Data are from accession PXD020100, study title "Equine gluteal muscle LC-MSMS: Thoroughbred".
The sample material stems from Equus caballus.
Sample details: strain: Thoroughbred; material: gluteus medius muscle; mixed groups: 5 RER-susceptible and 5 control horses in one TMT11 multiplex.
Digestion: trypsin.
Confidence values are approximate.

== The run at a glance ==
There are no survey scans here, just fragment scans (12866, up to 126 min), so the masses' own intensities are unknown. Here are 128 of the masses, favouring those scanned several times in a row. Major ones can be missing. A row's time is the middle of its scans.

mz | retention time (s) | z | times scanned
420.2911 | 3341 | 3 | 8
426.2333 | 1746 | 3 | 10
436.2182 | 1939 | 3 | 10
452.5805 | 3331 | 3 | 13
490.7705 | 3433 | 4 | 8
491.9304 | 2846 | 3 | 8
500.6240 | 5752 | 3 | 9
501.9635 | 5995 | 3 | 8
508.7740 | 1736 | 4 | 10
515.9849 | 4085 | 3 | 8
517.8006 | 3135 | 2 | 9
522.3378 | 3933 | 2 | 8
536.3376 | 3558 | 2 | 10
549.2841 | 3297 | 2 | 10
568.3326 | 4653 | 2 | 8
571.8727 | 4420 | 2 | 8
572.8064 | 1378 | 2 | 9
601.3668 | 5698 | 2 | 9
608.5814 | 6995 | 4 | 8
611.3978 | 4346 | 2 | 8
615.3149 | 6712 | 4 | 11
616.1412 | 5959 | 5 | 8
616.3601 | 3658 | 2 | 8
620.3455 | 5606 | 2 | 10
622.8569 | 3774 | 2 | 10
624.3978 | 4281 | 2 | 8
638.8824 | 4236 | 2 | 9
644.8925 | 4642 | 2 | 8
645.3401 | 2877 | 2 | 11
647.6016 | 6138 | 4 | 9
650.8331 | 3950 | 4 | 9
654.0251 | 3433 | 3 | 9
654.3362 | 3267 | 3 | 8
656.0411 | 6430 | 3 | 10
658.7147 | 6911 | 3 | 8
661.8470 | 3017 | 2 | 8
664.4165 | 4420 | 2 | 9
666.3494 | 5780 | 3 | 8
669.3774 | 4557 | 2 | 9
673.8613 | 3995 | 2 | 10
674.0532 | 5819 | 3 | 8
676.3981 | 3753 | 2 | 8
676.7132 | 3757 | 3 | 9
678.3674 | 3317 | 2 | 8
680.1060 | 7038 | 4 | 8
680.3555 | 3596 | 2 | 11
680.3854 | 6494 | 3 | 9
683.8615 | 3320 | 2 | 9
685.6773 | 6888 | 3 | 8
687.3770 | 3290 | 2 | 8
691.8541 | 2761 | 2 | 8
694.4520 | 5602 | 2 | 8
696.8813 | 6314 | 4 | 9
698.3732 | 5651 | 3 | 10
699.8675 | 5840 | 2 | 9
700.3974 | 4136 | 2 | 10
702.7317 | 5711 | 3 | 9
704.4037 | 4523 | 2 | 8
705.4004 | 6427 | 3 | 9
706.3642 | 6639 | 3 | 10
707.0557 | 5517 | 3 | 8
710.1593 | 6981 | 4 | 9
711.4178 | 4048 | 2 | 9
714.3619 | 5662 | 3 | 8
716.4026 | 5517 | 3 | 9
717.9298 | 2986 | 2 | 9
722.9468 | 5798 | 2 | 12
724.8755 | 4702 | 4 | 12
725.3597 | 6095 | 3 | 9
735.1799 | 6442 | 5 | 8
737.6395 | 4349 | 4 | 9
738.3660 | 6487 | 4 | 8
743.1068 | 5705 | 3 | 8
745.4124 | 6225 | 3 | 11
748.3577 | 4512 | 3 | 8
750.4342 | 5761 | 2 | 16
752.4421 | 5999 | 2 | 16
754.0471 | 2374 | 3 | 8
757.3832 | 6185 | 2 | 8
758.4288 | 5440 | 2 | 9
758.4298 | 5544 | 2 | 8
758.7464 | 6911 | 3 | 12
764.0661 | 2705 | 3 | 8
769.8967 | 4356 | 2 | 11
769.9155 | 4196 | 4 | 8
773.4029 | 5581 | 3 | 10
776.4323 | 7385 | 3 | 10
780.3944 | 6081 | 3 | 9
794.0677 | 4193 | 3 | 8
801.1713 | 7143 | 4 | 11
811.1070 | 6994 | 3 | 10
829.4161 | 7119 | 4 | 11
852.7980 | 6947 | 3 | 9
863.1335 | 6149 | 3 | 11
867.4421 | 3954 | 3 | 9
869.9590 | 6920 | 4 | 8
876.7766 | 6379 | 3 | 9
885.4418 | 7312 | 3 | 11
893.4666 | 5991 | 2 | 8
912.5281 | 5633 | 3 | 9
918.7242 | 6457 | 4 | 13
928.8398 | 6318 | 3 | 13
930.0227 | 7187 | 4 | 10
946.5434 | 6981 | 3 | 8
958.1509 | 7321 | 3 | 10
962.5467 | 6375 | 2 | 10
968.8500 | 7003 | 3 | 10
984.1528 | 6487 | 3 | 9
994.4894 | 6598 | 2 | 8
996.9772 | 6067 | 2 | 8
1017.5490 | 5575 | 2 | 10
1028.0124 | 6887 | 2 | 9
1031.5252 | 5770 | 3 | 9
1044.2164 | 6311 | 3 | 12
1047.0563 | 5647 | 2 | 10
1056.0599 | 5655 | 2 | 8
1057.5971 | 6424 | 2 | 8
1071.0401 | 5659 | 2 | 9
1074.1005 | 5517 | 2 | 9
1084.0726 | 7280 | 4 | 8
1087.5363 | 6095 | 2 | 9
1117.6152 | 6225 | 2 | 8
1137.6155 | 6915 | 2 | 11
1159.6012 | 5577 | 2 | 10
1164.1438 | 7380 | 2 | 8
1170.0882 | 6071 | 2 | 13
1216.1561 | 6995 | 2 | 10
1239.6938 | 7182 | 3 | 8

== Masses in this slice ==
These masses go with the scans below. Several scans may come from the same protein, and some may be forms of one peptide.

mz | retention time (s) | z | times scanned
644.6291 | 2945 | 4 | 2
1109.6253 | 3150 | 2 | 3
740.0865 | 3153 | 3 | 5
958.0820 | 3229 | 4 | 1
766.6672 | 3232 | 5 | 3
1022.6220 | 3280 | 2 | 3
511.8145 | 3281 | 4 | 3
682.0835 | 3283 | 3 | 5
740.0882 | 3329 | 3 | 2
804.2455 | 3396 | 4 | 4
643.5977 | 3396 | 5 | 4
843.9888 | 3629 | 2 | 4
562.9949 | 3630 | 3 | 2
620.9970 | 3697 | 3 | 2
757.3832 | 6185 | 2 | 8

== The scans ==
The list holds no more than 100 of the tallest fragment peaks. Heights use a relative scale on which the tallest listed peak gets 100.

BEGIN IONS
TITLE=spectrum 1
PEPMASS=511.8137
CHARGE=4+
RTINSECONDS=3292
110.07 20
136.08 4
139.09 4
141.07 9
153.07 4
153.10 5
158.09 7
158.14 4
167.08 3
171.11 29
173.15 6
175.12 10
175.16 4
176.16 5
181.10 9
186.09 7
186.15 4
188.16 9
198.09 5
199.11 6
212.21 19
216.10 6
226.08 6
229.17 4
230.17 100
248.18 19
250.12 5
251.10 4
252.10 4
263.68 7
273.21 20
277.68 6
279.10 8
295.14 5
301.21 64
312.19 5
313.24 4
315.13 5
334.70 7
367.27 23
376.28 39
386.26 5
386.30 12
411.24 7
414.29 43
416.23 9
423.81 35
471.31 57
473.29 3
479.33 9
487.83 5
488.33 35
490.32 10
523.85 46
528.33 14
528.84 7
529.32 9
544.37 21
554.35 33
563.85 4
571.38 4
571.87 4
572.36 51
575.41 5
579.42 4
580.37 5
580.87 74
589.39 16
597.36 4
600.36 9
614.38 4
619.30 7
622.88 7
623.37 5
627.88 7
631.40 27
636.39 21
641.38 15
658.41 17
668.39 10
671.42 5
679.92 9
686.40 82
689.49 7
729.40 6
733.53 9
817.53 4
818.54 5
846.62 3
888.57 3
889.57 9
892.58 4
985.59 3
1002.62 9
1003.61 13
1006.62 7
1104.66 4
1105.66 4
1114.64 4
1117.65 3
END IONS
Labelled peaks: 376.28 is y1, 733.53 is y2, 367.27 is y2^2+, 846.62 is y3, 423.81 is y3^2+, 488.33 is y4^2+, 523.85 is y5^2+, 580.87 is y6^2+, 631.40 is y7^2+, 679.92 is y8^2+, 301.21 is b1, 414.29 is b2, 471.31 is b3, 572.36 is b4, 686.40 is b5, 479.33 is y4-H2O^2+, 571.87 is y6-H2O^2+, 622.88 is y7-NH3^2+, 671.42 is y8-NH3^2+, 554.35 is b4-H2O, 668.39 is b5-H2O, 273.21 is a1, 386.30 is a2, 544.37 is a4, 658.41 is a5, 158.09 is internal NA-CO, 171.11 is internal LG, 181.10 is internal PT-H2O, 186.09 is internal NA, 198.09 is internal TN-H2O, 199.11 is internal PT, 216.10 is internal TN, 315.13 is internal NAE, 230.17 is whole tag
Top hit: (+229.16)-ALGTNPTNAEIK(+229.16)K(+229.16)
Confidence: 99%
Alternatives: -
Probable co-eluting peptide: (+229.16)-ADIAESQVNK(+229.16), charge 3, m/z 511.63; its peaks: 416.23 is b2, 490.32 is y2, 529.32 is b3, 589.39 is y3, 600.36 is b4, 729.40 is b5

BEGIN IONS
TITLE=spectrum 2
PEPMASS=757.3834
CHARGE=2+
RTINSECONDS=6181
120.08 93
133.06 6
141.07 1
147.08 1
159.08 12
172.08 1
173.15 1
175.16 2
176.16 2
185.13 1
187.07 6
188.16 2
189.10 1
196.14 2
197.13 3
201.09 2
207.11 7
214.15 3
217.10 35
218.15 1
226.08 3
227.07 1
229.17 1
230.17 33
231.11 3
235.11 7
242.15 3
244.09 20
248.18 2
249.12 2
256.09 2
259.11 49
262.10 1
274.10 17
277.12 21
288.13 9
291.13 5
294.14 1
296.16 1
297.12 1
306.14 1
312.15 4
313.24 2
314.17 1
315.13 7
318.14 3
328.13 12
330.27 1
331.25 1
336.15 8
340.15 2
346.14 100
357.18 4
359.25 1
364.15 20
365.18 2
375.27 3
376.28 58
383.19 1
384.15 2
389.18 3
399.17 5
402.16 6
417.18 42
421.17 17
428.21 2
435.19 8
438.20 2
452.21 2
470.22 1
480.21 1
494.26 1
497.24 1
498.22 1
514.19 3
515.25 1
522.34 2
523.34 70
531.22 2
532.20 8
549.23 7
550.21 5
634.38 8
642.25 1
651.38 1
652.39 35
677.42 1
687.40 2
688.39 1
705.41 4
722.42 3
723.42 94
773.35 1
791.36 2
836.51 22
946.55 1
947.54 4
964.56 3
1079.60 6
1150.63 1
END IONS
Labelled peaks: 376.28 is y1, 523.34 is y2, 652.39 is y3, 723.42 is y4, 836.51 is y5, 964.56 is y6, 1079.60 is y7, 1150.63 is y8, 277.12 is b2, 364.15 is b3, 435.19 is b4, 550.21 is b5, 791.36 is b7, 359.25 is y1-NH3, 634.38 is y3-H2O, 705.41 is y4-H2O, 946.55 is y6-H2O, 947.54 is y6-NH3, 259.11 is b2-H2O, 346.14 is b3-H2O, 417.18 is b4-H2O, 532.20 is b5-H2O, 773.35 is b7-H2O, 249.12 is a2, 336.15 is a3, 141.07 is internal SA-H2O, 159.08 is internal SA, 185.13 is internal IA, 187.07 is internal AD, 201.09 is internal AE, 207.11 is internal FS-CO, 214.15 is internal QI-CO, 217.10 is internal FS-H2O, 235.11 is internal FS, 242.15 is internal QI, 244.09 is internal DQ, 256.09 is internal SAD-H2O, 274.10 is internal SAD, 288.13 is internal FSA-H2O, 296.16 is internal IAE-H2O, 306.14 is internal FSA, 314.17 is internal IAE, 315.13 is internal ADQ, 357.18 is internal DQI, 402.16 is internal SADQ, 421.17 is internal FSAD, 428.21 is internal ADQI, 120.08 is Imm-F, 230.17 is whole tag
Top hit: (+42.01)-SFSADQIAEFK(+229.16)
Confidence: 99%
Alternatives: -

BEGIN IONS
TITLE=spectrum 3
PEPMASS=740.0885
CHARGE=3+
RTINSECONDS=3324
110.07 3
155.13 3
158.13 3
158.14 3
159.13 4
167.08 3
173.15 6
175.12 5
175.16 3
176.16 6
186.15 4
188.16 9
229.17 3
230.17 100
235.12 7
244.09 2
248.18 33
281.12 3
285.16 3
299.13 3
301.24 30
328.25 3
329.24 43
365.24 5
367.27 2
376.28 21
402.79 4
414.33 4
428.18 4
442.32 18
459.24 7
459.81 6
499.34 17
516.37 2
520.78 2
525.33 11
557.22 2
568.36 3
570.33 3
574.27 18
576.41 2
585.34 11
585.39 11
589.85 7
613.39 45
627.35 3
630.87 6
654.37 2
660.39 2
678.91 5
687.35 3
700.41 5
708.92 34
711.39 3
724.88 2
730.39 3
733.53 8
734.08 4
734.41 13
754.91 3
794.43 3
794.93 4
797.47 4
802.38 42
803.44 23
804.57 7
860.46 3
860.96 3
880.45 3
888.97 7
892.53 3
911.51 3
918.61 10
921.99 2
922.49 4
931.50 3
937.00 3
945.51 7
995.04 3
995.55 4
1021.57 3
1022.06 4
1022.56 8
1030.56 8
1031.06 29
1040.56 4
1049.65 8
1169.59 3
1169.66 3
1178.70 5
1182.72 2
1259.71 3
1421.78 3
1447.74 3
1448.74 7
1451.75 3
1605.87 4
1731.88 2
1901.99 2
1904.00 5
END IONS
Labelled peaks: 376.28 is y1, 733.53 is y2, 367.27 is y2^2+, 804.57 is y3, 402.79 is y3^2+, 918.61 is y4, 459.81 is y4^2+, 1049.65 is y5, 525.33 is y5^2+, 1178.70 is y6, 589.85 is y6^2+, 654.37 is y7^2+, 1421.78 is y8, 711.39 is y8^2+, 754.91 is y9^2+, 1605.87 is y10, 803.44 is y10^2+, 860.46 is y11^2+, 888.97 is y12^2+, 945.51 is y13^2+, 329.24 is b1, 442.32 is b2, 499.34 is b3, 613.39 is b4, 797.47 is b6, 911.51 is b7, 1040.56 is b8, 1169.59 is b9, 921.99 is b13^2+, 794.43 is y10-H2O^2+, 794.93 is y10-NH3^2+, 880.45 is y12-NH3^2+, 937.00 is y13-NH3^2+, 1022.56 is b8-H2O, 301.24 is a1, 414.33 is a2, 585.39 is a4, 734.08 is prec-H2O^3+, 734.41 is prec-NH3^3+, 244.09 is internal NE, 281.12 is internal NPS-H2O, 285.16 is internal LGN, 299.13 is internal NPS, 428.18 is internal PSNE, 557.22 is internal PSNEE, 230.17 is whole tag, 860.96 is y11^2+ M+1, 922.49 is b13^2+ M+1
Top hit: (+229.16)-VLGNPSNEEMNAK(+229.16)K(+229.16)
Confidence: 90%
Alternatives: -

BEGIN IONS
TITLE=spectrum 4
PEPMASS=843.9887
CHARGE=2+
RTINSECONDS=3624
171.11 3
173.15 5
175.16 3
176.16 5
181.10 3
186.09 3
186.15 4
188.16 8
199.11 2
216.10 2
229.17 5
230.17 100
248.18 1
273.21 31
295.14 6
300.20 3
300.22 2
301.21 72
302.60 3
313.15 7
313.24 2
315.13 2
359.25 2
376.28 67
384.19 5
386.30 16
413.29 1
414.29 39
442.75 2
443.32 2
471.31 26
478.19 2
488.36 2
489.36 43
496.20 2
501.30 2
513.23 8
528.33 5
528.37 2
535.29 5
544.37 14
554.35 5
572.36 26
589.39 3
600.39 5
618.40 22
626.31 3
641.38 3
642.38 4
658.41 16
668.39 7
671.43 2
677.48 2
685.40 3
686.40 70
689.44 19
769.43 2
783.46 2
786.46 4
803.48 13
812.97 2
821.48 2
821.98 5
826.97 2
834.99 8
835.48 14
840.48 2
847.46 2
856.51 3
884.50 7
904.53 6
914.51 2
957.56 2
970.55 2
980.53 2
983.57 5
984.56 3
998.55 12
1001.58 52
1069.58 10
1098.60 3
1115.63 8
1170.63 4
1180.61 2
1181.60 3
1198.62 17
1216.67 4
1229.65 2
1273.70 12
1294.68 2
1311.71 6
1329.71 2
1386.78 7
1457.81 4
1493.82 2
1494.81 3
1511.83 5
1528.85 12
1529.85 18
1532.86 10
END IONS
Compared with scan 1, the neutral mass is about 357.26 Da lighter. The peaks in common include scan 1's b1, b2, b3, b4, b5 and y1. Moved by the same mass, divided by the ion's charge: scan 1's y3 to 489.36 (y2 here), y8^2+ to 501.30 (y7^2+ here).
Labelled peaks: 376.28 is y1, 489.36 is y2, 618.40 is y3, 689.44 is y4, 803.48 is y5, 904.53 is y6, 1001.58 is y7, 501.30 is y7^2+, 1115.63 is y8, 1216.67 is y9, 1273.70 is y10, 1386.78 is y11, 301.21 is b1, 414.29 is b2, 471.31 is b3, 572.36 is b4, 686.40 is b5, 783.46 is b6, 884.50 is b7, 998.55 is b8, 1069.58 is b9, 1198.62 is b10, 1311.71 is b11, 359.25 is y1-NH3, 600.39 is y3-H2O, 671.43 is y4-H2O, 786.46 is y5-NH3, 983.57 is y7-H2O, 984.56 is y7-NH3, 1098.60 is y8-NH3, 554.35 is b4-H2O, 668.39 is b5-H2O, 980.53 is b8-H2O, 1180.61 is b10-H2O, 1181.60 is b10-NH3, 1294.68 is b11-NH3, 273.21 is a1, 386.30 is a2, 443.32 is a3, 544.37 is a4, 658.41 is a5, 856.51 is a7, 970.55 is a8, 1170.63 is a10, 834.99 is prec-H2O^2+, 835.48 is prec-NH3^2+, 171.11 is internal LG, 181.10 is internal PT-H2O, 186.09 is internal NA, 199.11 is internal PT, 216.10 is internal TN, 295.14 is internal TNP-H2O, 313.15 is internal TNP, 315.13 is internal NAE, 384.19 is internal PTNA, 513.23 is internal PTNAE, 626.31 is internal PTNAEI, 230.17 is whole tag
Top hit: (+229.16)-ALGTNPTNAEIK(+229.16)
Confidence: 99%
Alternatives: -

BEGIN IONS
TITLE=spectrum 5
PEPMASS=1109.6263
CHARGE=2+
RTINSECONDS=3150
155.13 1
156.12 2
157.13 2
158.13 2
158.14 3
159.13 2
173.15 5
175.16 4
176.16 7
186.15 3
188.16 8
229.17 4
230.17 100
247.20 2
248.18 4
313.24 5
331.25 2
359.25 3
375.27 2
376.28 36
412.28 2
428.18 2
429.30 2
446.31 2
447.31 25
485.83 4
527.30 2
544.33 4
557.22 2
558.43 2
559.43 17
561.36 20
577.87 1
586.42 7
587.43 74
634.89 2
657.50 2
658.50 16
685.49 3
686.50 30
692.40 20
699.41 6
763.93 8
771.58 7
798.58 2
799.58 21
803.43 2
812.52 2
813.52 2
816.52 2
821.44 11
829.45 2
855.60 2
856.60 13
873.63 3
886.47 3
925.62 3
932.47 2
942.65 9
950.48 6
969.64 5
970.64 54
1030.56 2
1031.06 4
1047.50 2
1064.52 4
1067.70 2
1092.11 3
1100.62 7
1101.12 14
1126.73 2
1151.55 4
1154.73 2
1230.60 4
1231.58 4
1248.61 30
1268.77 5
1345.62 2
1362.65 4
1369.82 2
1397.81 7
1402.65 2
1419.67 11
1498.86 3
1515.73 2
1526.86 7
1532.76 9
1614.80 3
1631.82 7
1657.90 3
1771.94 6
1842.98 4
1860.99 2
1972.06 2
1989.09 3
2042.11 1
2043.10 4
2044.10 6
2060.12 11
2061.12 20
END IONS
Labelled peaks: 376.28 is y1, 447.31 is y2, 561.36 is y3, 692.40 is y4, 821.44 is y5, 950.48 is y6, 1064.52 is y7, 1151.55 is y8, 1248.61 is y9, 1362.65 is y10, 1419.67 is y11, 1532.76 is y12, 1631.82 is y13, 587.43 is b1, 686.50 is b2, 799.58 is b3, 856.60 is b4, 970.64 is b5, 1067.70 is b6, 1154.73 is b7, 577.87 is b7^2+, 1268.77 is b8, 634.89 is b8^2+, 1397.81 is b9, 699.41 is b9^2+, 1526.86 is b10, 763.93 is b10^2+, 1657.90 is b11, 829.45 is b11^2+, 1771.94 is b12, 886.47 is b12^2+, 1842.98 is b13, 359.25 is y1-NH3, 429.30 is y2-H2O, 544.33 is y3-NH3, 803.43 is y5-H2O, 932.47 is y6-H2O, 1047.50 is y7-NH3, 1230.60 is y9-H2O, 1231.58 is y9-NH3, 1345.62 is y10-NH3, 1402.65 is y11-NH3, 1515.73 is y12-NH3, 1614.80 is y13-NH3, 559.43 is a1, 658.50 is a2, 771.58 is a3, 942.65 is a5, 1126.73 is a7, 1369.82 is a9, 1498.86 is a10, 1100.62 is prec-H2O^2+, 1101.12 is prec-NH3^2+, 428.18 is internal PSNE, 557.22 is internal PSNEE, 230.17 is whole tag
Top hit: (+229.16)-K(+229.16)VLGNPSNEEMNAK(+229.16)
Confidence: 99%
Alternatives: -

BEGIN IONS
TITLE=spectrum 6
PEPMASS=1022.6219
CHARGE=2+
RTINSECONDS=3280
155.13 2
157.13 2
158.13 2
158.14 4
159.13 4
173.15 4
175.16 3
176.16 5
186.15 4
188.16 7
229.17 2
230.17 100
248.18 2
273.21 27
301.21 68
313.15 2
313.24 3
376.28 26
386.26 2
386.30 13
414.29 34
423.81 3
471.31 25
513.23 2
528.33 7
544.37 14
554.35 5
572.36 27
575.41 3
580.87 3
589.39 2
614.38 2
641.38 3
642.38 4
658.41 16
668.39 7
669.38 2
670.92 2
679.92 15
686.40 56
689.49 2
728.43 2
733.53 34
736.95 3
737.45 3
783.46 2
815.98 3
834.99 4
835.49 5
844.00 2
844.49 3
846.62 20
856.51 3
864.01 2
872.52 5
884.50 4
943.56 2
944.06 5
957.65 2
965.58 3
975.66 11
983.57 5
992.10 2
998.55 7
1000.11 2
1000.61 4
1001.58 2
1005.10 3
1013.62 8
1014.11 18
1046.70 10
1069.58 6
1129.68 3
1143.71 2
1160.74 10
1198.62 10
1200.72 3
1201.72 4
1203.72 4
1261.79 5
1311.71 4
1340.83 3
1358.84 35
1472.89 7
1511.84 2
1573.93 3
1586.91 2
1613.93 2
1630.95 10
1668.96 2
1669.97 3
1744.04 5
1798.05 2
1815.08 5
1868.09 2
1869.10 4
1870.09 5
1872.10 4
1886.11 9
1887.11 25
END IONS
Same neutral mass as scan 1, at another charge and at about the same time. The peaks in common include scan 1's b3, b4, b5, y1, y2, y3, y6^2+ and y8^2+.
Labelled peaks: 376.28 is y1, 733.53 is y2, 846.62 is y3, 975.66 is y4, 1046.70 is y5, 1160.74 is y6, 580.87 is y6^2+, 1261.79 is y7, 1358.84 is y8, 679.92 is y8^2+, 1472.89 is y9, 736.95 is y9^2+, 1573.93 is y10, 1630.95 is y11, 815.98 is y11^2+, 1744.04 is y12, 872.52 is y12^2+, 301.21 is b1, 414.29 is b2, 471.31 is b3, 572.36 is b4, 686.40 is b5, 783.46 is b6, 884.50 is b7, 998.55 is b8, 1069.58 is b9, 1198.62 is b10, 1311.71 is b11, 1668.96 is b12, 834.99 is b12^2+, 957.65 is y4-H2O, 1143.71 is y6-NH3, 1340.83 is y8-H2O, 670.92 is y8-H2O^2+, 728.43 is y9-NH3^2+, 1613.93 is y11-NH3, 864.01 is y12-NH3^2+, 554.35 is b4-H2O, 668.39 is b5-H2O, 669.38 is b5-NH3, 273.21 is a1, 386.30 is a2, 544.37 is a4, 658.41 is a5, 856.51 is a7, 1013.62 is prec-H2O^2+, 1014.11 is prec-NH3^2+, 313.15 is internal TNP, 513.23 is internal PTNAE, 230.17 is whole tag, 737.45 is y9^2+ M+1, 835.49 is b12^2+ M+1, 1669.97 is b12 M+1
Top hit: (+229.16)-ALGTNPTNAEIK(+229.16)K(+229.16)
Confidence: 99%
Alternatives: -

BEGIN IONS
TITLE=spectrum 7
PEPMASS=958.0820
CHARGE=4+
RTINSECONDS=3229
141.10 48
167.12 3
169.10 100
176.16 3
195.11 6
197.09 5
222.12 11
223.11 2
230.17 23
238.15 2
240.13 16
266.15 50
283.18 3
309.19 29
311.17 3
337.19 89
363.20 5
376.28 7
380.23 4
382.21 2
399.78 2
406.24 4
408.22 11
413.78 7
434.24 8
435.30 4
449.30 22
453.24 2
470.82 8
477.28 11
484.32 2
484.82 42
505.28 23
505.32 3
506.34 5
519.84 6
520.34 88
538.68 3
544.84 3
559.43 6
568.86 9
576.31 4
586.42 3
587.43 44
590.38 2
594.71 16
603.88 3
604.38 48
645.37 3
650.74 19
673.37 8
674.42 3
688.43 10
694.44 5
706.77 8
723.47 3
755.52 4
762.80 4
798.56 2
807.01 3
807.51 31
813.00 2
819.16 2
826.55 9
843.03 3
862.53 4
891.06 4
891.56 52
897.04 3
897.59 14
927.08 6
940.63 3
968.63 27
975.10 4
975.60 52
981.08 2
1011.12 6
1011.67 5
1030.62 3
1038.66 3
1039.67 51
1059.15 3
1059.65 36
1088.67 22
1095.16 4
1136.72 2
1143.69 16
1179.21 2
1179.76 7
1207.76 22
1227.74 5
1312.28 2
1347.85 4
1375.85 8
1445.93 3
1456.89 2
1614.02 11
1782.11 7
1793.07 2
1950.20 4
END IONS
Labelled peaks: 376.28 is y1, 505.32 is y2, 1088.67 is y5, 544.84 is y5^2+, 1445.93 is y6, 723.47 is y6^2+, 1614.02 is y8, 807.51 is y8^2+, 538.68 is y8^3+, 843.03 is y9^2+, 1782.11 is y10, 891.56 is y10^2+, 594.71 is y10^3+, 927.08 is y11^2+, 1950.20 is y12, 975.60 is y12^2+, 650.74 is y12^3+, 1011.12 is y13^2+, 674.42 is y13^3+, 1059.65 is y14^2+, 706.77 is y14^3+, 1095.16 is y15^2+, 1143.69 is y16^2+, 762.80 is y16^3+, 1179.21 is y17^2+, 1227.74 is y18^2+, 587.43 is b1, 755.52 is b3, 826.55 is b4, 413.78 is b4^2+, 897.59 is b5, 449.30 is b5^2+, 968.63 is b6, 484.82 is b6^2+, 1039.67 is b7, 520.34 is b7^2+, 1136.72 is b8, 568.86 is b8^2+, 1207.76 is b9, 604.38 is b9^2+, 1375.85 is b11, 688.43 is b11^2+, 559.43 is a1, 798.56 is a4, 940.63 is a6, 1011.67 is a7, 1179.76 is a9, 1347.85 is a11, 141.10 is internal PA-CO, 169.10 is internal PA, 240.13 is internal PAA, 266.15 is internal PAP, 311.17 is internal PAAA, 337.19 is internal APAP, 382.21 is internal PAAAA, 434.24 is internal PAPAP, 453.24 is internal PAAAAA, 505.28 is internal PAPAPA, 694.44 is internal PAPAK(+229.16), 230.17 is whole tag
Top hit: (+229.16)-K(+229.16)PAAAAAPAPAPAPAPAPAPAPAK(+229.16)PK(+229.16)EEK(+229.16)
Confidence: 99%
Alternatives: -

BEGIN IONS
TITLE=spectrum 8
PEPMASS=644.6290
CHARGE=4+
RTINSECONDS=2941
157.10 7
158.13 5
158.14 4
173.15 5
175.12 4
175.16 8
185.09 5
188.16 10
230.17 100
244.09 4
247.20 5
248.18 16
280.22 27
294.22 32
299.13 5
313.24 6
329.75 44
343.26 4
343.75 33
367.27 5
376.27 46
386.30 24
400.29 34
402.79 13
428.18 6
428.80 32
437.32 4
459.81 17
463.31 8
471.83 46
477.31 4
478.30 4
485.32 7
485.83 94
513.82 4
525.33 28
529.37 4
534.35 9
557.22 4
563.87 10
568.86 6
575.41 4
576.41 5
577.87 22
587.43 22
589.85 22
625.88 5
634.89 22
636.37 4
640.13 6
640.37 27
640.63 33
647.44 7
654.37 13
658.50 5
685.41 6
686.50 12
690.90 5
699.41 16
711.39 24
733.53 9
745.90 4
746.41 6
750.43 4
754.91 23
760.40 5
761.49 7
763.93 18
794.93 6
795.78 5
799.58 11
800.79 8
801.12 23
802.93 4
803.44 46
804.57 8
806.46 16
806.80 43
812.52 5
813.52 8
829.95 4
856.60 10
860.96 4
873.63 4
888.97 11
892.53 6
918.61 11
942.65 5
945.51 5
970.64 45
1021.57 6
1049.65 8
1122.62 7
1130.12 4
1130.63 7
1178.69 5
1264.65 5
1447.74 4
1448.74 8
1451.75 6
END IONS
Compared with scan 3, the neutral mass is about 357.24 Da heavier. Recurring here: scan 3's y6, y6^2+, y7^2+, y8^2+, y9^2+, y10^2+, y12^2+ and y13^2+. Shifted by that mass: scan 3's b1 to 686.50 (b2 here), b2 to 799.58 (b3 here), b3 to 856.60 (b4 here), b4 to 970.64 (b5 here).
Labelled peaks: 376.27 is y1, 733.53 is y2, 367.27 is y2^2+, 804.57 is y3, 402.79 is y3^2+, 918.61 is y4, 459.81 is y4^2+, 1049.65 is y5, 525.33 is y5^2+, 1178.69 is y6, 589.85 is y6^2+, 654.37 is y7^2+, 711.39 is y8^2+, 754.91 is y9^2+, 803.44 is y10^2+, 888.97 is y12^2+, 945.51 is y13^2+, 587.43 is b1, 294.22 is b1^2+, 686.50 is b2, 343.75 is b2^2+, 799.58 is b3, 400.29 is b3^2+, 856.60 is b4, 428.80 is b4^2+, 970.64 is b5, 485.83 is b5^2+, 534.35 is b6^2+, 577.87 is b7^2+, 634.89 is b8^2+, 699.41 is b9^2+, 763.93 is b10^2+, 745.90 is y9-H2O^2+, 794.93 is y10-NH3^2+, 477.31 is b5-NH3^2+, 568.86 is b7-H2O^2+, 625.88 is b8-H2O^2+, 690.90 is b9-NH3^2+, 658.50 is a2, 942.65 is a5, 640.13 is prec-H2O^4+, 640.37 is prec-NH3^4+, 157.10 is internal PS-CO, 185.09 is internal PS, 244.09 is internal NE, 299.13 is internal NPS, 428.18 is internal PSNE, 557.22 is internal PSNEE, 230.17 is whole tag, 640.63 is prec-NH3^4+ M+1, 746.41 is y9-H2O^2+ M+1
Top hit: (+229.16)-K(+229.16)VLGNPSNEEMNAK(+229.16)K(+229.16)
Confidence: 99%
Alternatives: -

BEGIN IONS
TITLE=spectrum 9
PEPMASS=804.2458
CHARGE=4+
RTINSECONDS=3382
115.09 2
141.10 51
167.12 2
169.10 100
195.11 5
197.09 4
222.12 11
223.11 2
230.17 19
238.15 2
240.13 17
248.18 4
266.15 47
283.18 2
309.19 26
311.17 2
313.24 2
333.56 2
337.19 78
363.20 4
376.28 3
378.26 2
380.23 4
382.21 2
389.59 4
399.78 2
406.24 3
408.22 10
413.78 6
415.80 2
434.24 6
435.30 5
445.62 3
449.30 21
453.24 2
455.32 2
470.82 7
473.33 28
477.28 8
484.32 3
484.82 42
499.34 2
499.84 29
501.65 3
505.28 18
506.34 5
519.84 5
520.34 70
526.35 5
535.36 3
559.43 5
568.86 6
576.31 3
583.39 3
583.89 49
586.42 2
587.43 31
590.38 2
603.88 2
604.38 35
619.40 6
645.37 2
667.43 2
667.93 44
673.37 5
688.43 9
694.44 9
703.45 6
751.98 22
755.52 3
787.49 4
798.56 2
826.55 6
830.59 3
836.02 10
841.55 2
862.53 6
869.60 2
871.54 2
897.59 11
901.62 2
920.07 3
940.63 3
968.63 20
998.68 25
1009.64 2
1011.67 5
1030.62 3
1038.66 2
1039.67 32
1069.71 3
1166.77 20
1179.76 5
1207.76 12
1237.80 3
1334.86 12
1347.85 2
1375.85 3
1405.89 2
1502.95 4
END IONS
Compared with scan 7, the neutral mass is about 615.34 Da lighter. The peaks in common include that scan's b7, b7^2+, b8^2+, b9, b9^2+, b11, b11^2+ and y1. Moved by the same mass, divided by the ion's charge: scan 7's y5 to 473.33 (y2 here), y6 to 830.59 (y3 here), y6^2+ to 415.80 (y3^2+ here), y8 to 998.68 (y5 here), y8^2+ to 499.84 (y5^2+ here).
Labelled peaks: 376.28 is y1, 473.33 is y2, 830.59 is y3, 415.80 is y3^2+, 901.62 is y4, 998.68 is y5, 499.84 is y5^2+, 333.56 is y5^3+, 1069.71 is y6, 535.36 is y6^2+, 1166.77 is y7, 583.89 is y7^2+, 389.59 is y7^3+, 1237.80 is y8, 619.40 is y8^2+, 1334.86 is y9, 667.93 is y9^2+, 445.62 is y9^3+, 1405.89 is y10, 703.45 is y10^2+, 1502.95 is y11, 751.98 is y11^2+, 501.65 is y11^3+, 787.49 is y12^2+, 836.02 is y13^2+, 871.54 is y14^2+, 920.07 is y15^2+, 587.43 is b1, 755.52 is b3, 378.26 is b3^2+, 826.55 is b4, 413.78 is b4^2+, 897.59 is b5, 449.30 is b5^2+, 968.63 is b6, 484.82 is b6^2+, 1039.67 is b7, 520.34 is b7^2+, 568.86 is b8^2+, 1207.76 is b9, 604.38 is b9^2+, 1375.85 is b11, 688.43 is b11^2+, 455.32 is y2-H2O, 559.43 is a1, 798.56 is a4, 869.60 is a5, 940.63 is a6, 1011.67 is a7, 1179.76 is a9, 1347.85 is a11, 141.10 is internal PA-CO, 169.10 is internal PA, 240.13 is internal PAA, 266.15 is internal PAP, 311.17 is internal PAAA, 337.19 is internal APAP, 382.21 is internal PAAAA, 434.24 is internal PAPAP, 453.24 is internal PAAAAA, 505.28 is internal PAPAPA, 526.35 is internal PAK(+229.16), 694.44 is internal PAPAK(+229.16), 230.17 is whole tag
Top hit: (+229.16)-K(+229.16)PAAAAAPAPAPAPAPAPAPAPAK(+229.16)PK(+229.16)
Confidence: 99%
Alternatives: -

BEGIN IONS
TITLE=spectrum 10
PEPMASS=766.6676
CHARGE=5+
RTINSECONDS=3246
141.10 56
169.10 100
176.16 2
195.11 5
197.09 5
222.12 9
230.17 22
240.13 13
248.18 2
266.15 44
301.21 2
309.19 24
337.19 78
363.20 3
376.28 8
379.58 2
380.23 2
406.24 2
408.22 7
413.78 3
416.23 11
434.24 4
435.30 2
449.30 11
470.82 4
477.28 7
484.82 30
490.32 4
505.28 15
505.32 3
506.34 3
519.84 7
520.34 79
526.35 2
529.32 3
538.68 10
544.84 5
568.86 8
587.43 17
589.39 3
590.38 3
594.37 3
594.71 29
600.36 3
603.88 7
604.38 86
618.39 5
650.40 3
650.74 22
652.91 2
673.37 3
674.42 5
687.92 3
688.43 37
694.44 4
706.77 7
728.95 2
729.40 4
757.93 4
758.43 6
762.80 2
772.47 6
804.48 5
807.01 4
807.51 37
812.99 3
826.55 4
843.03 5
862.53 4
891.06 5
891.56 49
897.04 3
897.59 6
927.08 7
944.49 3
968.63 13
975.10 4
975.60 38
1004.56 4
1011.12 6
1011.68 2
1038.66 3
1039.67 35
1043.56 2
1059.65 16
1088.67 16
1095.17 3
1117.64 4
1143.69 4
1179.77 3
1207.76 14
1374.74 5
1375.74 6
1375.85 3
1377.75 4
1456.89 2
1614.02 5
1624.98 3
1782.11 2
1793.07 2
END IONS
The same neutral mass as scan 7, in a different charge state and at about the same time. The peaks in common include that scan's y12^3+, y13^2+, y13^3+, y14^2+, y14^3+, y15^2+, y16^2+ and y16^3+.
Labelled peaks: 376.28 is y1, 505.32 is y2, 1088.67 is y5, 544.84 is y5^2+, 1614.02 is y8, 807.51 is y8^2+, 538.68 is y8^3+, 843.03 is y9^2+, 1782.11 is y10, 891.56 is y10^2+, 594.71 is y10^3+, 927.08 is y11^2+, 618.39 is y11^3+, 975.60 is y12^2+, 650.74 is y12^3+, 1011.12 is y13^2+, 674.42 is y13^3+, 1059.65 is y14^2+, 706.77 is y14^3+, 1095.17 is y15^2+, 1143.69 is y16^2+, 762.80 is y16^3+, 587.43 is b1, 826.55 is b4, 413.78 is b4^2+, 897.59 is b5, 449.30 is b5^2+, 968.63 is b6, 484.82 is b6^2+, 1039.67 is b7, 520.34 is b7^2+, 568.86 is b8^2+, 1207.76 is b9, 604.38 is b9^2+, 652.91 is b10^2+, 1375.85 is b11, 688.43 is b11^2+, 772.47 is b13^2+, 1179.77 is a9, 141.10 is internal PA-CO, 169.10 is internal PA, 240.13 is internal PAA, 266.15 is internal PAP, 337.19 is internal APAP, 434.24 is internal PAPAP, 505.28 is internal PAPAPA, 526.35 is internal PAK(+229.16), 694.44 is internal PAPAK(+229.16), 230.17 is whole tag
Top hit: (+229.16)-K(+229.16)PAAAAAPAPAPAPAPAPAPAPAK(+229.16)PK(+229.16)EEK(+229.16)
Confidence: 99%
Alternatives: -
Probable co-eluting peptide: (+229.16)-ADIAESQVNK(+229.16), charge 2, m/z 766.94; its peaks: 416.23 is b2, 490.32 is y2, 529.32 is b3, 589.39 is y3, 600.36 is b4, 729.40 is b5, 804.48 is y5, 944.49 is b7, 1004.56 is y7, 1043.56 is b8, 1117.64 is y8

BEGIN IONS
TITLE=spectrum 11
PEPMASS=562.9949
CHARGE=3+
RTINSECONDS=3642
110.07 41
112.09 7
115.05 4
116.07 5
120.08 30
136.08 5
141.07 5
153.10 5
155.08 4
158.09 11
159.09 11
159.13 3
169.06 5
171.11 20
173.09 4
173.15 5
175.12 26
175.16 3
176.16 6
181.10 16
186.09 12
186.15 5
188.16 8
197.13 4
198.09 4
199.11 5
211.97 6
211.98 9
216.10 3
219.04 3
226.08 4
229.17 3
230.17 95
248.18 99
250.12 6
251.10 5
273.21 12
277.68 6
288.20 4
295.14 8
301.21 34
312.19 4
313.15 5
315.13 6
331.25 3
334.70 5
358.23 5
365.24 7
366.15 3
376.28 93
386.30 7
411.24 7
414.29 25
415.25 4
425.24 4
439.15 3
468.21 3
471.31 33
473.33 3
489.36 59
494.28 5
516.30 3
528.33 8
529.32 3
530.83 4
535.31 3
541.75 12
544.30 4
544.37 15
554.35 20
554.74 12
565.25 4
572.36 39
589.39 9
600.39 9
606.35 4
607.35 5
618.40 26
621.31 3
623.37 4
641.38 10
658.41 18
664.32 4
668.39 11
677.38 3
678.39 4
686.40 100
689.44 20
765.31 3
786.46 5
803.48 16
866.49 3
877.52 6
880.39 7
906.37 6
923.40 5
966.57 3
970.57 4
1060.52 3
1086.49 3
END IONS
Same neutral mass as scan 4, at another charge and at about the same time. Recurring here: scan 4's b3, b4, b5, y1, y2, y3, y4 and y5.
Labelled peaks: 376.28 is y1, 489.36 is y2, 618.40 is y3, 689.44 is y4, 803.48 is y5, 425.24 is y10^3+, 301.21 is b1, 414.29 is b2, 471.31 is b3, 572.36 is b4, 686.40 is b5, 600.39 is y3-H2O, 786.46 is y5-NH3, 554.35 is b4-H2O, 668.39 is b5-H2O, 866.49 is b7-H2O, 273.21 is a1, 386.30 is a2, 544.37 is a4, 658.41 is a5, 158.09 is internal NA-CO, 171.11 is internal LG, 181.10 is internal PT-H2O, 186.09 is internal NA, 198.09 is internal TN-H2O, 199.11 is internal PT, 216.10 is internal TN, 295.14 is internal TNP-H2O, 313.15 is internal TNP, 315.13 is internal NAE, 230.17 is whole tag
Top hit: (+229.16)-ALGTNPTNAEIK(+229.16)
Confidence: 99%
Alternatives: -

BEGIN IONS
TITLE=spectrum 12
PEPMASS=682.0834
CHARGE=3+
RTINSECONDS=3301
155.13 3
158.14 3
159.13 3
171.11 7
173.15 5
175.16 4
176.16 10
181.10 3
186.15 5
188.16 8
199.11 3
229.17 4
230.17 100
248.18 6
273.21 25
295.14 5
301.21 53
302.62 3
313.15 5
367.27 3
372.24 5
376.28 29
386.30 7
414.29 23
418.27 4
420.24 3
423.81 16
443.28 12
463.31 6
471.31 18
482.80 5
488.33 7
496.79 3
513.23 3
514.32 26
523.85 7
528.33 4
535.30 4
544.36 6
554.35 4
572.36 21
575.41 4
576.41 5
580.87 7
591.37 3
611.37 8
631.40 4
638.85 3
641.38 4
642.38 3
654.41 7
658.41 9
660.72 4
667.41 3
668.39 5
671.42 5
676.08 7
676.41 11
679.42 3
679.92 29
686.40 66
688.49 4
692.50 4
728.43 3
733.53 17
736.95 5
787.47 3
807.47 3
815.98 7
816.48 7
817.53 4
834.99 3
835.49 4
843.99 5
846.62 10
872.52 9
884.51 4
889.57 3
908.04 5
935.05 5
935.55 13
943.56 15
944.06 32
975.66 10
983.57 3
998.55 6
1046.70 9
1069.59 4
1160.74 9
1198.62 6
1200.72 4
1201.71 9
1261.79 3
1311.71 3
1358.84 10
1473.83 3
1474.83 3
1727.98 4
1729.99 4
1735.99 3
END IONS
Same neutral mass as scan 6, in a different charge state and at about the same time. The peaks in common include scan 6's y6, y6^2+, y7, y8, y8^2+, y9^2+, y11^2+ and y12^2+.
Labelled peaks: 376.28 is y1, 733.53 is y2, 367.27 is y2^2+, 846.62 is y3, 423.81 is y3^2+, 975.66 is y4, 488.33 is y4^2+, 1046.70 is y5, 523.85 is y5^2+, 1160.74 is y6, 580.87 is y6^2+, 1261.79 is y7, 631.40 is y7^2+, 1358.84 is y8, 679.92 is y8^2+, 736.95 is y9^2+, 787.47 is y10^2+, 815.98 is y11^2+, 872.52 is y12^2+, 301.21 is b1, 414.29 is b2, 471.31 is b3, 572.36 is b4, 686.40 is b5, 884.51 is b7, 998.55 is b8, 1069.59 is b9, 1198.62 is b10, 1311.71 is b11, 834.99 is b12^2+, 671.42 is y8-NH3^2+, 728.43 is y9-NH3^2+, 807.47 is y11-NH3^2+, 554.35 is b4-H2O, 668.39 is b5-H2O, 273.21 is a1, 386.30 is a2, 544.36 is a4, 658.41 is a5, 676.08 is prec-H2O^3+, 676.41 is prec-NH3^3+, 171.11 is internal LG, 181.10 is internal PT-H2O, 199.11 is internal PT, 295.14 is internal TNP-H2O, 313.15 is internal TNP, 513.23 is internal PTNAE, 230.17 is whole tag, 816.48 is y11^2+ M+1, 835.49 is b12^2+ M+1
Top hit: (+229.16)-ALGTNPTNAEIK(+229.16)K(+229.16)
Confidence: 99%
Alternatives: -

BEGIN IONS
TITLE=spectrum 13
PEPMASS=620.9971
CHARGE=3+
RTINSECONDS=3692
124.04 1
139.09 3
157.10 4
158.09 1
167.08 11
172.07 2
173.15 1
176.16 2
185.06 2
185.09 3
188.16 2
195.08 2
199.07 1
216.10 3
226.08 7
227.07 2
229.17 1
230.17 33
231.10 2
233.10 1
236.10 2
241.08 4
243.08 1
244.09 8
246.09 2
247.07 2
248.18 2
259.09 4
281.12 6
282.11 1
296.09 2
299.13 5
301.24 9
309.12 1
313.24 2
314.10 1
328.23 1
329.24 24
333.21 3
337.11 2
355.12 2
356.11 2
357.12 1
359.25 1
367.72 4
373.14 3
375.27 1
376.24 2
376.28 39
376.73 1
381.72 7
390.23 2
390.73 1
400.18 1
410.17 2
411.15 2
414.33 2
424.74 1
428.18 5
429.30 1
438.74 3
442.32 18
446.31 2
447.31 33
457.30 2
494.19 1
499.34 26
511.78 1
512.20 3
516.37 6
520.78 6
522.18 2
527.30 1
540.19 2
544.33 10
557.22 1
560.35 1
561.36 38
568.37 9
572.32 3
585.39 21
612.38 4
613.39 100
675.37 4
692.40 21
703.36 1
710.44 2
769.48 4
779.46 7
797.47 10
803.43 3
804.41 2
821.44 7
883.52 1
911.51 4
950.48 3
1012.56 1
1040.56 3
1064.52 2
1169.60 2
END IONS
Compared with scan 5, the neutral mass is about 357.27 Da lighter. Recurring here: that scan's y1, y2, y3, y4, y5, y6 and y7. Shifted by that mass: scan 5's b3 to 442.32 (b2 here), b4 to 499.34 (b3 here), b5 to 613.39 (b4 here), b6 to 710.44 (b5 here), b7 to 797.47 (b6 here).
Labelled peaks: 376.28 is y1, 447.31 is y2, 561.36 is y3, 692.40 is y4, 821.44 is y5, 950.48 is y6, 1064.52 is y7, 329.24 is b1, 442.32 is b2, 499.34 is b3, 613.39 is b4, 710.44 is b5, 797.47 is b6, 911.51 is b7, 1040.56 is b8, 1169.60 is b9, 359.25 is y1-NH3, 429.30 is y2-H2O, 544.33 is y3-NH3, 675.37 is y4-NH3, 803.43 is y5-H2O, 804.41 is y5-NH3, 779.46 is b6-H2O, 301.24 is a1, 414.33 is a2, 585.39 is a4, 769.48 is a6, 883.52 is a7, 1012.56 is a8, 157.10 is internal PS-CO, 167.08 is internal PS-H2O, 172.07 is internal GN, 185.09 is internal PS, 216.10 is internal NE-CO, 226.08 is internal NE-H2O, 231.10 is internal EE-CO, 241.08 is internal EE-H2O, 244.09 is internal NE, 246.09 is internal MN, 259.09 is internal EE, 281.12 is internal NPS-H2O, 299.13 is internal NPS, 355.12 is internal NEE-H2O, 373.14 is internal NEE, 428.18 is internal PSNE, 557.22 is internal PSNEE, 230.17 is whole tag
Top hit: (+229.16)-VLGNPSNEEMNAK(+229.16)
Confidence: 99%
Alternatives: -

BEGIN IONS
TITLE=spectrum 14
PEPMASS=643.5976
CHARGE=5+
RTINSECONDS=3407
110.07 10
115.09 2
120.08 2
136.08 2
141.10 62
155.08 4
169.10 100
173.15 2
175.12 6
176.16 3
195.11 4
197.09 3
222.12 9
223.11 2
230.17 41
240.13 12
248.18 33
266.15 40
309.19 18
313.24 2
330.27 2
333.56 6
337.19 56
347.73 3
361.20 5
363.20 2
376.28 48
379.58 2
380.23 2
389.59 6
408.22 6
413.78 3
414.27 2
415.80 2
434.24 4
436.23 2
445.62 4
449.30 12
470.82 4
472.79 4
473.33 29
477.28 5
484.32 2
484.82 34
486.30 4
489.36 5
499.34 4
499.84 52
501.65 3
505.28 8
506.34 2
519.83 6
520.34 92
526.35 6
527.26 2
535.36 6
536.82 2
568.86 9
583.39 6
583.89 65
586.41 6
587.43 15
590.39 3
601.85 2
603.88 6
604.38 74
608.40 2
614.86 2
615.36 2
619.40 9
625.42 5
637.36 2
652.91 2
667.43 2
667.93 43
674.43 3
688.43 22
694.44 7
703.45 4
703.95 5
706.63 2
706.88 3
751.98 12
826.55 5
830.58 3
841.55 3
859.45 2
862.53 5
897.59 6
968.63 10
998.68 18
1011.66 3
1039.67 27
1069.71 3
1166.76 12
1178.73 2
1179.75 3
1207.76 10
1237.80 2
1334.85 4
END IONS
The same neutral mass as scan 9, at another charge and at about the same time. The peaks in common include that scan's y8, y8^2+, y9, y9^2+, y9^3+, y10^2+, y11^2+ and y11^3+.
Labelled peaks: 376.28 is y1, 473.33 is y2, 830.58 is y3, 415.80 is y3^2+, 998.68 is y5, 499.84 is y5^2+, 333.56 is y5^3+, 1069.71 is y6, 535.36 is y6^2+, 1166.76 is y7, 583.89 is y7^2+, 389.59 is y7^3+, 1237.80 is y8, 619.40 is y8^2+, 1334.85 is y9, 667.93 is y9^2+, 445.62 is y9^3+, 703.45 is y10^2+, 751.98 is y11^2+, 501.65 is y11^3+, 587.43 is b1, 826.55 is b4, 413.78 is b4^2+, 897.59 is b5, 449.30 is b5^2+, 968.63 is b6, 484.82 is b6^2+, 1039.67 is b7, 520.34 is b7^2+, 568.86 is b8^2+, 1207.76 is b9, 604.38 is b9^2+, 652.91 is b10^2+, 688.43 is b11^2+, 1011.66 is a7, 1179.75 is a9, 141.10 is internal PA-CO, 169.10 is internal PA, 240.13 is internal PAA, 266.15 is internal PAP, 337.19 is internal APAP, 434.24 is internal PAPAP, 505.28 is internal PAPAPA, 526.35 is internal PAK(+229.16), 694.44 is internal PAPAK(+229.16), 230.17 is whole tag, 703.95 is y10^2+ M+1
Top hit: (+229.16)-K(+229.16)PAAAAAPAPAPAPAPAPAPAPAK(+229.16)PK(+229.16)
Confidence: 99%
Alternatives: -

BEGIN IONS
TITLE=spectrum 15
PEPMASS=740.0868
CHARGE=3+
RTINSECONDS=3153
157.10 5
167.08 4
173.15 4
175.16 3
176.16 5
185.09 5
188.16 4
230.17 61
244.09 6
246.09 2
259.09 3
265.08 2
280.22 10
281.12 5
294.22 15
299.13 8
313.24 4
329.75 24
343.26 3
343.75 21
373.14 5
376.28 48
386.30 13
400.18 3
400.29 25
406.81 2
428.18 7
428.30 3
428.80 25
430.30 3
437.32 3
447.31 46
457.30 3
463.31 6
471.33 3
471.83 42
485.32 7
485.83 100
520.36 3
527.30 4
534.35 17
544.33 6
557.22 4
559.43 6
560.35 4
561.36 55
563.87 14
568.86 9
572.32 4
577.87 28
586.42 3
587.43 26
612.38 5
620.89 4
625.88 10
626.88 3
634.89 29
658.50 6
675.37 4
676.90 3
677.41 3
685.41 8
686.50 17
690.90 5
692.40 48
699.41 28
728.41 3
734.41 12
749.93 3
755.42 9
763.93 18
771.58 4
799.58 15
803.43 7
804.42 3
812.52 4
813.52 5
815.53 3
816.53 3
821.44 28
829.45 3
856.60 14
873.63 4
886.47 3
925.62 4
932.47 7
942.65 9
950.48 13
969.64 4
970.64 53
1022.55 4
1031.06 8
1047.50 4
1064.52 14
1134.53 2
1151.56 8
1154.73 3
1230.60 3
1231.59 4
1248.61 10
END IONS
Same neutral mass as scan 5, in a different charge state and at about the same time. Shared peaks include that scan's y2, y3, y4, y5, y6, y7, y8 and y9.
Labelled peaks: 376.28 is y1, 447.31 is y2, 561.36 is y3, 692.40 is y4, 821.44 is y5, 950.48 is y6, 1064.52 is y7, 1151.56 is y8, 1248.61 is y9, 587.43 is b1, 294.22 is b1^2+, 686.50 is b2, 343.75 is b2^2+, 799.58 is b3, 400.29 is b3^2+, 856.60 is b4, 428.80 is b4^2+, 970.64 is b5, 485.83 is b5^2+, 534.35 is b6^2+, 1154.73 is b7, 577.87 is b7^2+, 634.89 is b8^2+, 699.41 is b9^2+, 763.93 is b10^2+, 829.45 is b11^2+, 886.47 is b12^2+, 544.33 is y3-NH3, 675.37 is y4-NH3, 803.43 is y5-H2O, 804.42 is y5-NH3, 932.47 is y6-H2O, 1047.50 is y7-NH3, 1134.53 is y8-NH3, 1230.60 is y9-H2O, 1231.59 is y9-NH3, 568.86 is b7-H2O^2+, 625.88 is b8-H2O^2+, 690.90 is b9-NH3^2+, 755.42 is b10-NH3^2+, 559.43 is a1, 658.50 is a2, 771.58 is a3, 942.65 is a5, 734.41 is prec-NH3^3+, 157.10 is internal PS-CO, 167.08 is internal PS-H2O, 185.09 is internal PS, 244.09 is internal NE, 246.09 is internal MN, 259.09 is internal EE, 281.12 is internal NPS-H2O, 299.13 is internal NPS, 373.14 is internal NEE, 428.18 is internal PSNE, 557.22 is internal PSNEE, 230.17 is whole tag
Top hit: (+229.16)-K(+229.16)VLGNPSNEEMNAK(+229.16)
Confidence: 99%
Alternatives: -

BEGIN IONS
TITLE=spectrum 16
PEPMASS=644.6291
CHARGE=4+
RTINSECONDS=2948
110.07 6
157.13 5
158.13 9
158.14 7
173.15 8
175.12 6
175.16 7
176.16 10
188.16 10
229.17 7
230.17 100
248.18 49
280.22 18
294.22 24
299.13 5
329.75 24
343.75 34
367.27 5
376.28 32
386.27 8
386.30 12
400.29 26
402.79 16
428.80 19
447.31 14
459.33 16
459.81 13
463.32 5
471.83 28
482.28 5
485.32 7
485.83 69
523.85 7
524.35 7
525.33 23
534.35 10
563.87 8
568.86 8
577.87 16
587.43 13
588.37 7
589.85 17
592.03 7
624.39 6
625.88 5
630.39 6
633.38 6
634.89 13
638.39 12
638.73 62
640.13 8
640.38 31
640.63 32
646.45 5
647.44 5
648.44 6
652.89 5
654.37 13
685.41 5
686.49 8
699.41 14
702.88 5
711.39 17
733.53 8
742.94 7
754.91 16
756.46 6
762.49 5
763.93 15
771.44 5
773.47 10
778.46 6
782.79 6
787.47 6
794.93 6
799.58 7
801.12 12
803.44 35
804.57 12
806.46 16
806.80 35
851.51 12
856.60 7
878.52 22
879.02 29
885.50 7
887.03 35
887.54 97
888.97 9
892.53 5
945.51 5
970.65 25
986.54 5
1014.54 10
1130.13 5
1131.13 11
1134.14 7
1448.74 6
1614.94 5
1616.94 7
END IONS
Same precursor as scan 8 and at about the same time. Recurring here: scan 8's y5^2+, y6^2+, y7^2+, y8^2+, y9^2+, y10^2+, y12^2+ and y13^2+.
Labelled peaks: 376.28 is y1, 733.53 is y2, 367.27 is y2^2+, 804.57 is y3, 402.79 is y3^2+, 459.81 is y4^2+, 525.33 is y5^2+, 589.85 is y6^2+, 654.37 is y7^2+, 711.39 is y8^2+, 754.91 is y9^2+, 803.44 is y10^2+, 888.97 is y12^2+, 945.51 is y13^2+, 587.43 is b1, 294.22 is b1^2+, 686.49 is b2, 343.75 is b2^2+, 799.58 is b3, 400.29 is b3^2+, 856.60 is b4, 428.80 is b4^2+, 970.65 is b5, 485.83 is b5^2+, 534.35 is b6^2+, 577.87 is b7^2+, 634.89 is b8^2+, 699.41 is b9^2+, 763.93 is b10^2+, 702.88 is y8-NH3^2+, 794.93 is y10-NH3^2+, 986.54 is y14-NH3^2+, 568.86 is b7-H2O^2+, 625.88 is b8-H2O^2+, 640.13 is prec-H2O^4+, 640.38 is prec-NH3^4+, 299.13 is internal NPS, 230.17 is whole tag, 640.63 is prec-NH3^4+ M+1
Top hit: (+229.16)-K(+229.16)VLGNPSNEEMNAK(+229.16)K(+229.16)
Confidence: 99%
Alternatives: -

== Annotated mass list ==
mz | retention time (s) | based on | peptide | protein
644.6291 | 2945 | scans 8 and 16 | (+229.16)-K(+229.16)VLGNPSNEEMNAK(+229.16)K(+229.16) | MYL1
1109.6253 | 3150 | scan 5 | (+229.16)-K(+229.16)VLGNPSNEEMNAK(+229.16) | MYL1
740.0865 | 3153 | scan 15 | (+229.16)-K(+229.16)VLGNPSNEEMNAK(+229.16) | MYL1
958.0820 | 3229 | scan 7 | (+229.16)-K(+229.16)PAAAAAPAPAPAPAPAPAPAPAK(+229.16)PK(+229.16)EEK(+229.16) | MYL1
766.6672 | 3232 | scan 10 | (+229.16)-K(+229.16)PAAAAAPAPAPAPAPAPAPAPAK(+229.16)PK(+229.16)EEK(+229.16) | MYL1
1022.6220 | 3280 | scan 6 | (+229.16)-ALGTNPTNAEIK(+229.16)K(+229.16) | MYL1
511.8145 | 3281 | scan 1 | (+229.16)-ALGTNPTNAEIK(+229.16)K(+229.16) | MYL1
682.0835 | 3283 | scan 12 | (+229.16)-ALGTNPTNAEIK(+229.16)K(+229.16) | MYL1
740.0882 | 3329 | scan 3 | (+229.16)-VLGNPSNEEMNAK(+229.16)K(+229.16) | MYL1
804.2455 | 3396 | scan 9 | (+229.16)-K(+229.16)PAAAAAPAPAPAPAPAPAPAPAK(+229.16)PK(+229.16) | MYL1
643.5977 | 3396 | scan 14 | (+229.16)-K(+229.16)PAAAAAPAPAPAPAPAPAPAPAK(+229.16)PK(+229.16) | MYL1
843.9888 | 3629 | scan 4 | (+229.16)-ALGTNPTNAEIK(+229.16) | MYL1
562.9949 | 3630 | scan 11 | (+229.16)-ALGTNPTNAEIK(+229.16) | MYL1
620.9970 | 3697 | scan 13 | (+229.16)-VLGNPSNEEMNAK(+229.16) | MYL1
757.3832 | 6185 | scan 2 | (+42.01)-SFSADQIAEFK(+229.16) | MYL1

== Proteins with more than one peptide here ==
- Scans 1, 2, 3, 4, 5, 6, 7, 8, 9, 10, 11, 12, 13, 14, 15 and 16: 9 peptides of Myosin light chain 1/3, skeletal muscle isoform (MYL1, F6ZGD1). These scans cover residues 9-37, 45-55 and 80-106 of its 193 residues.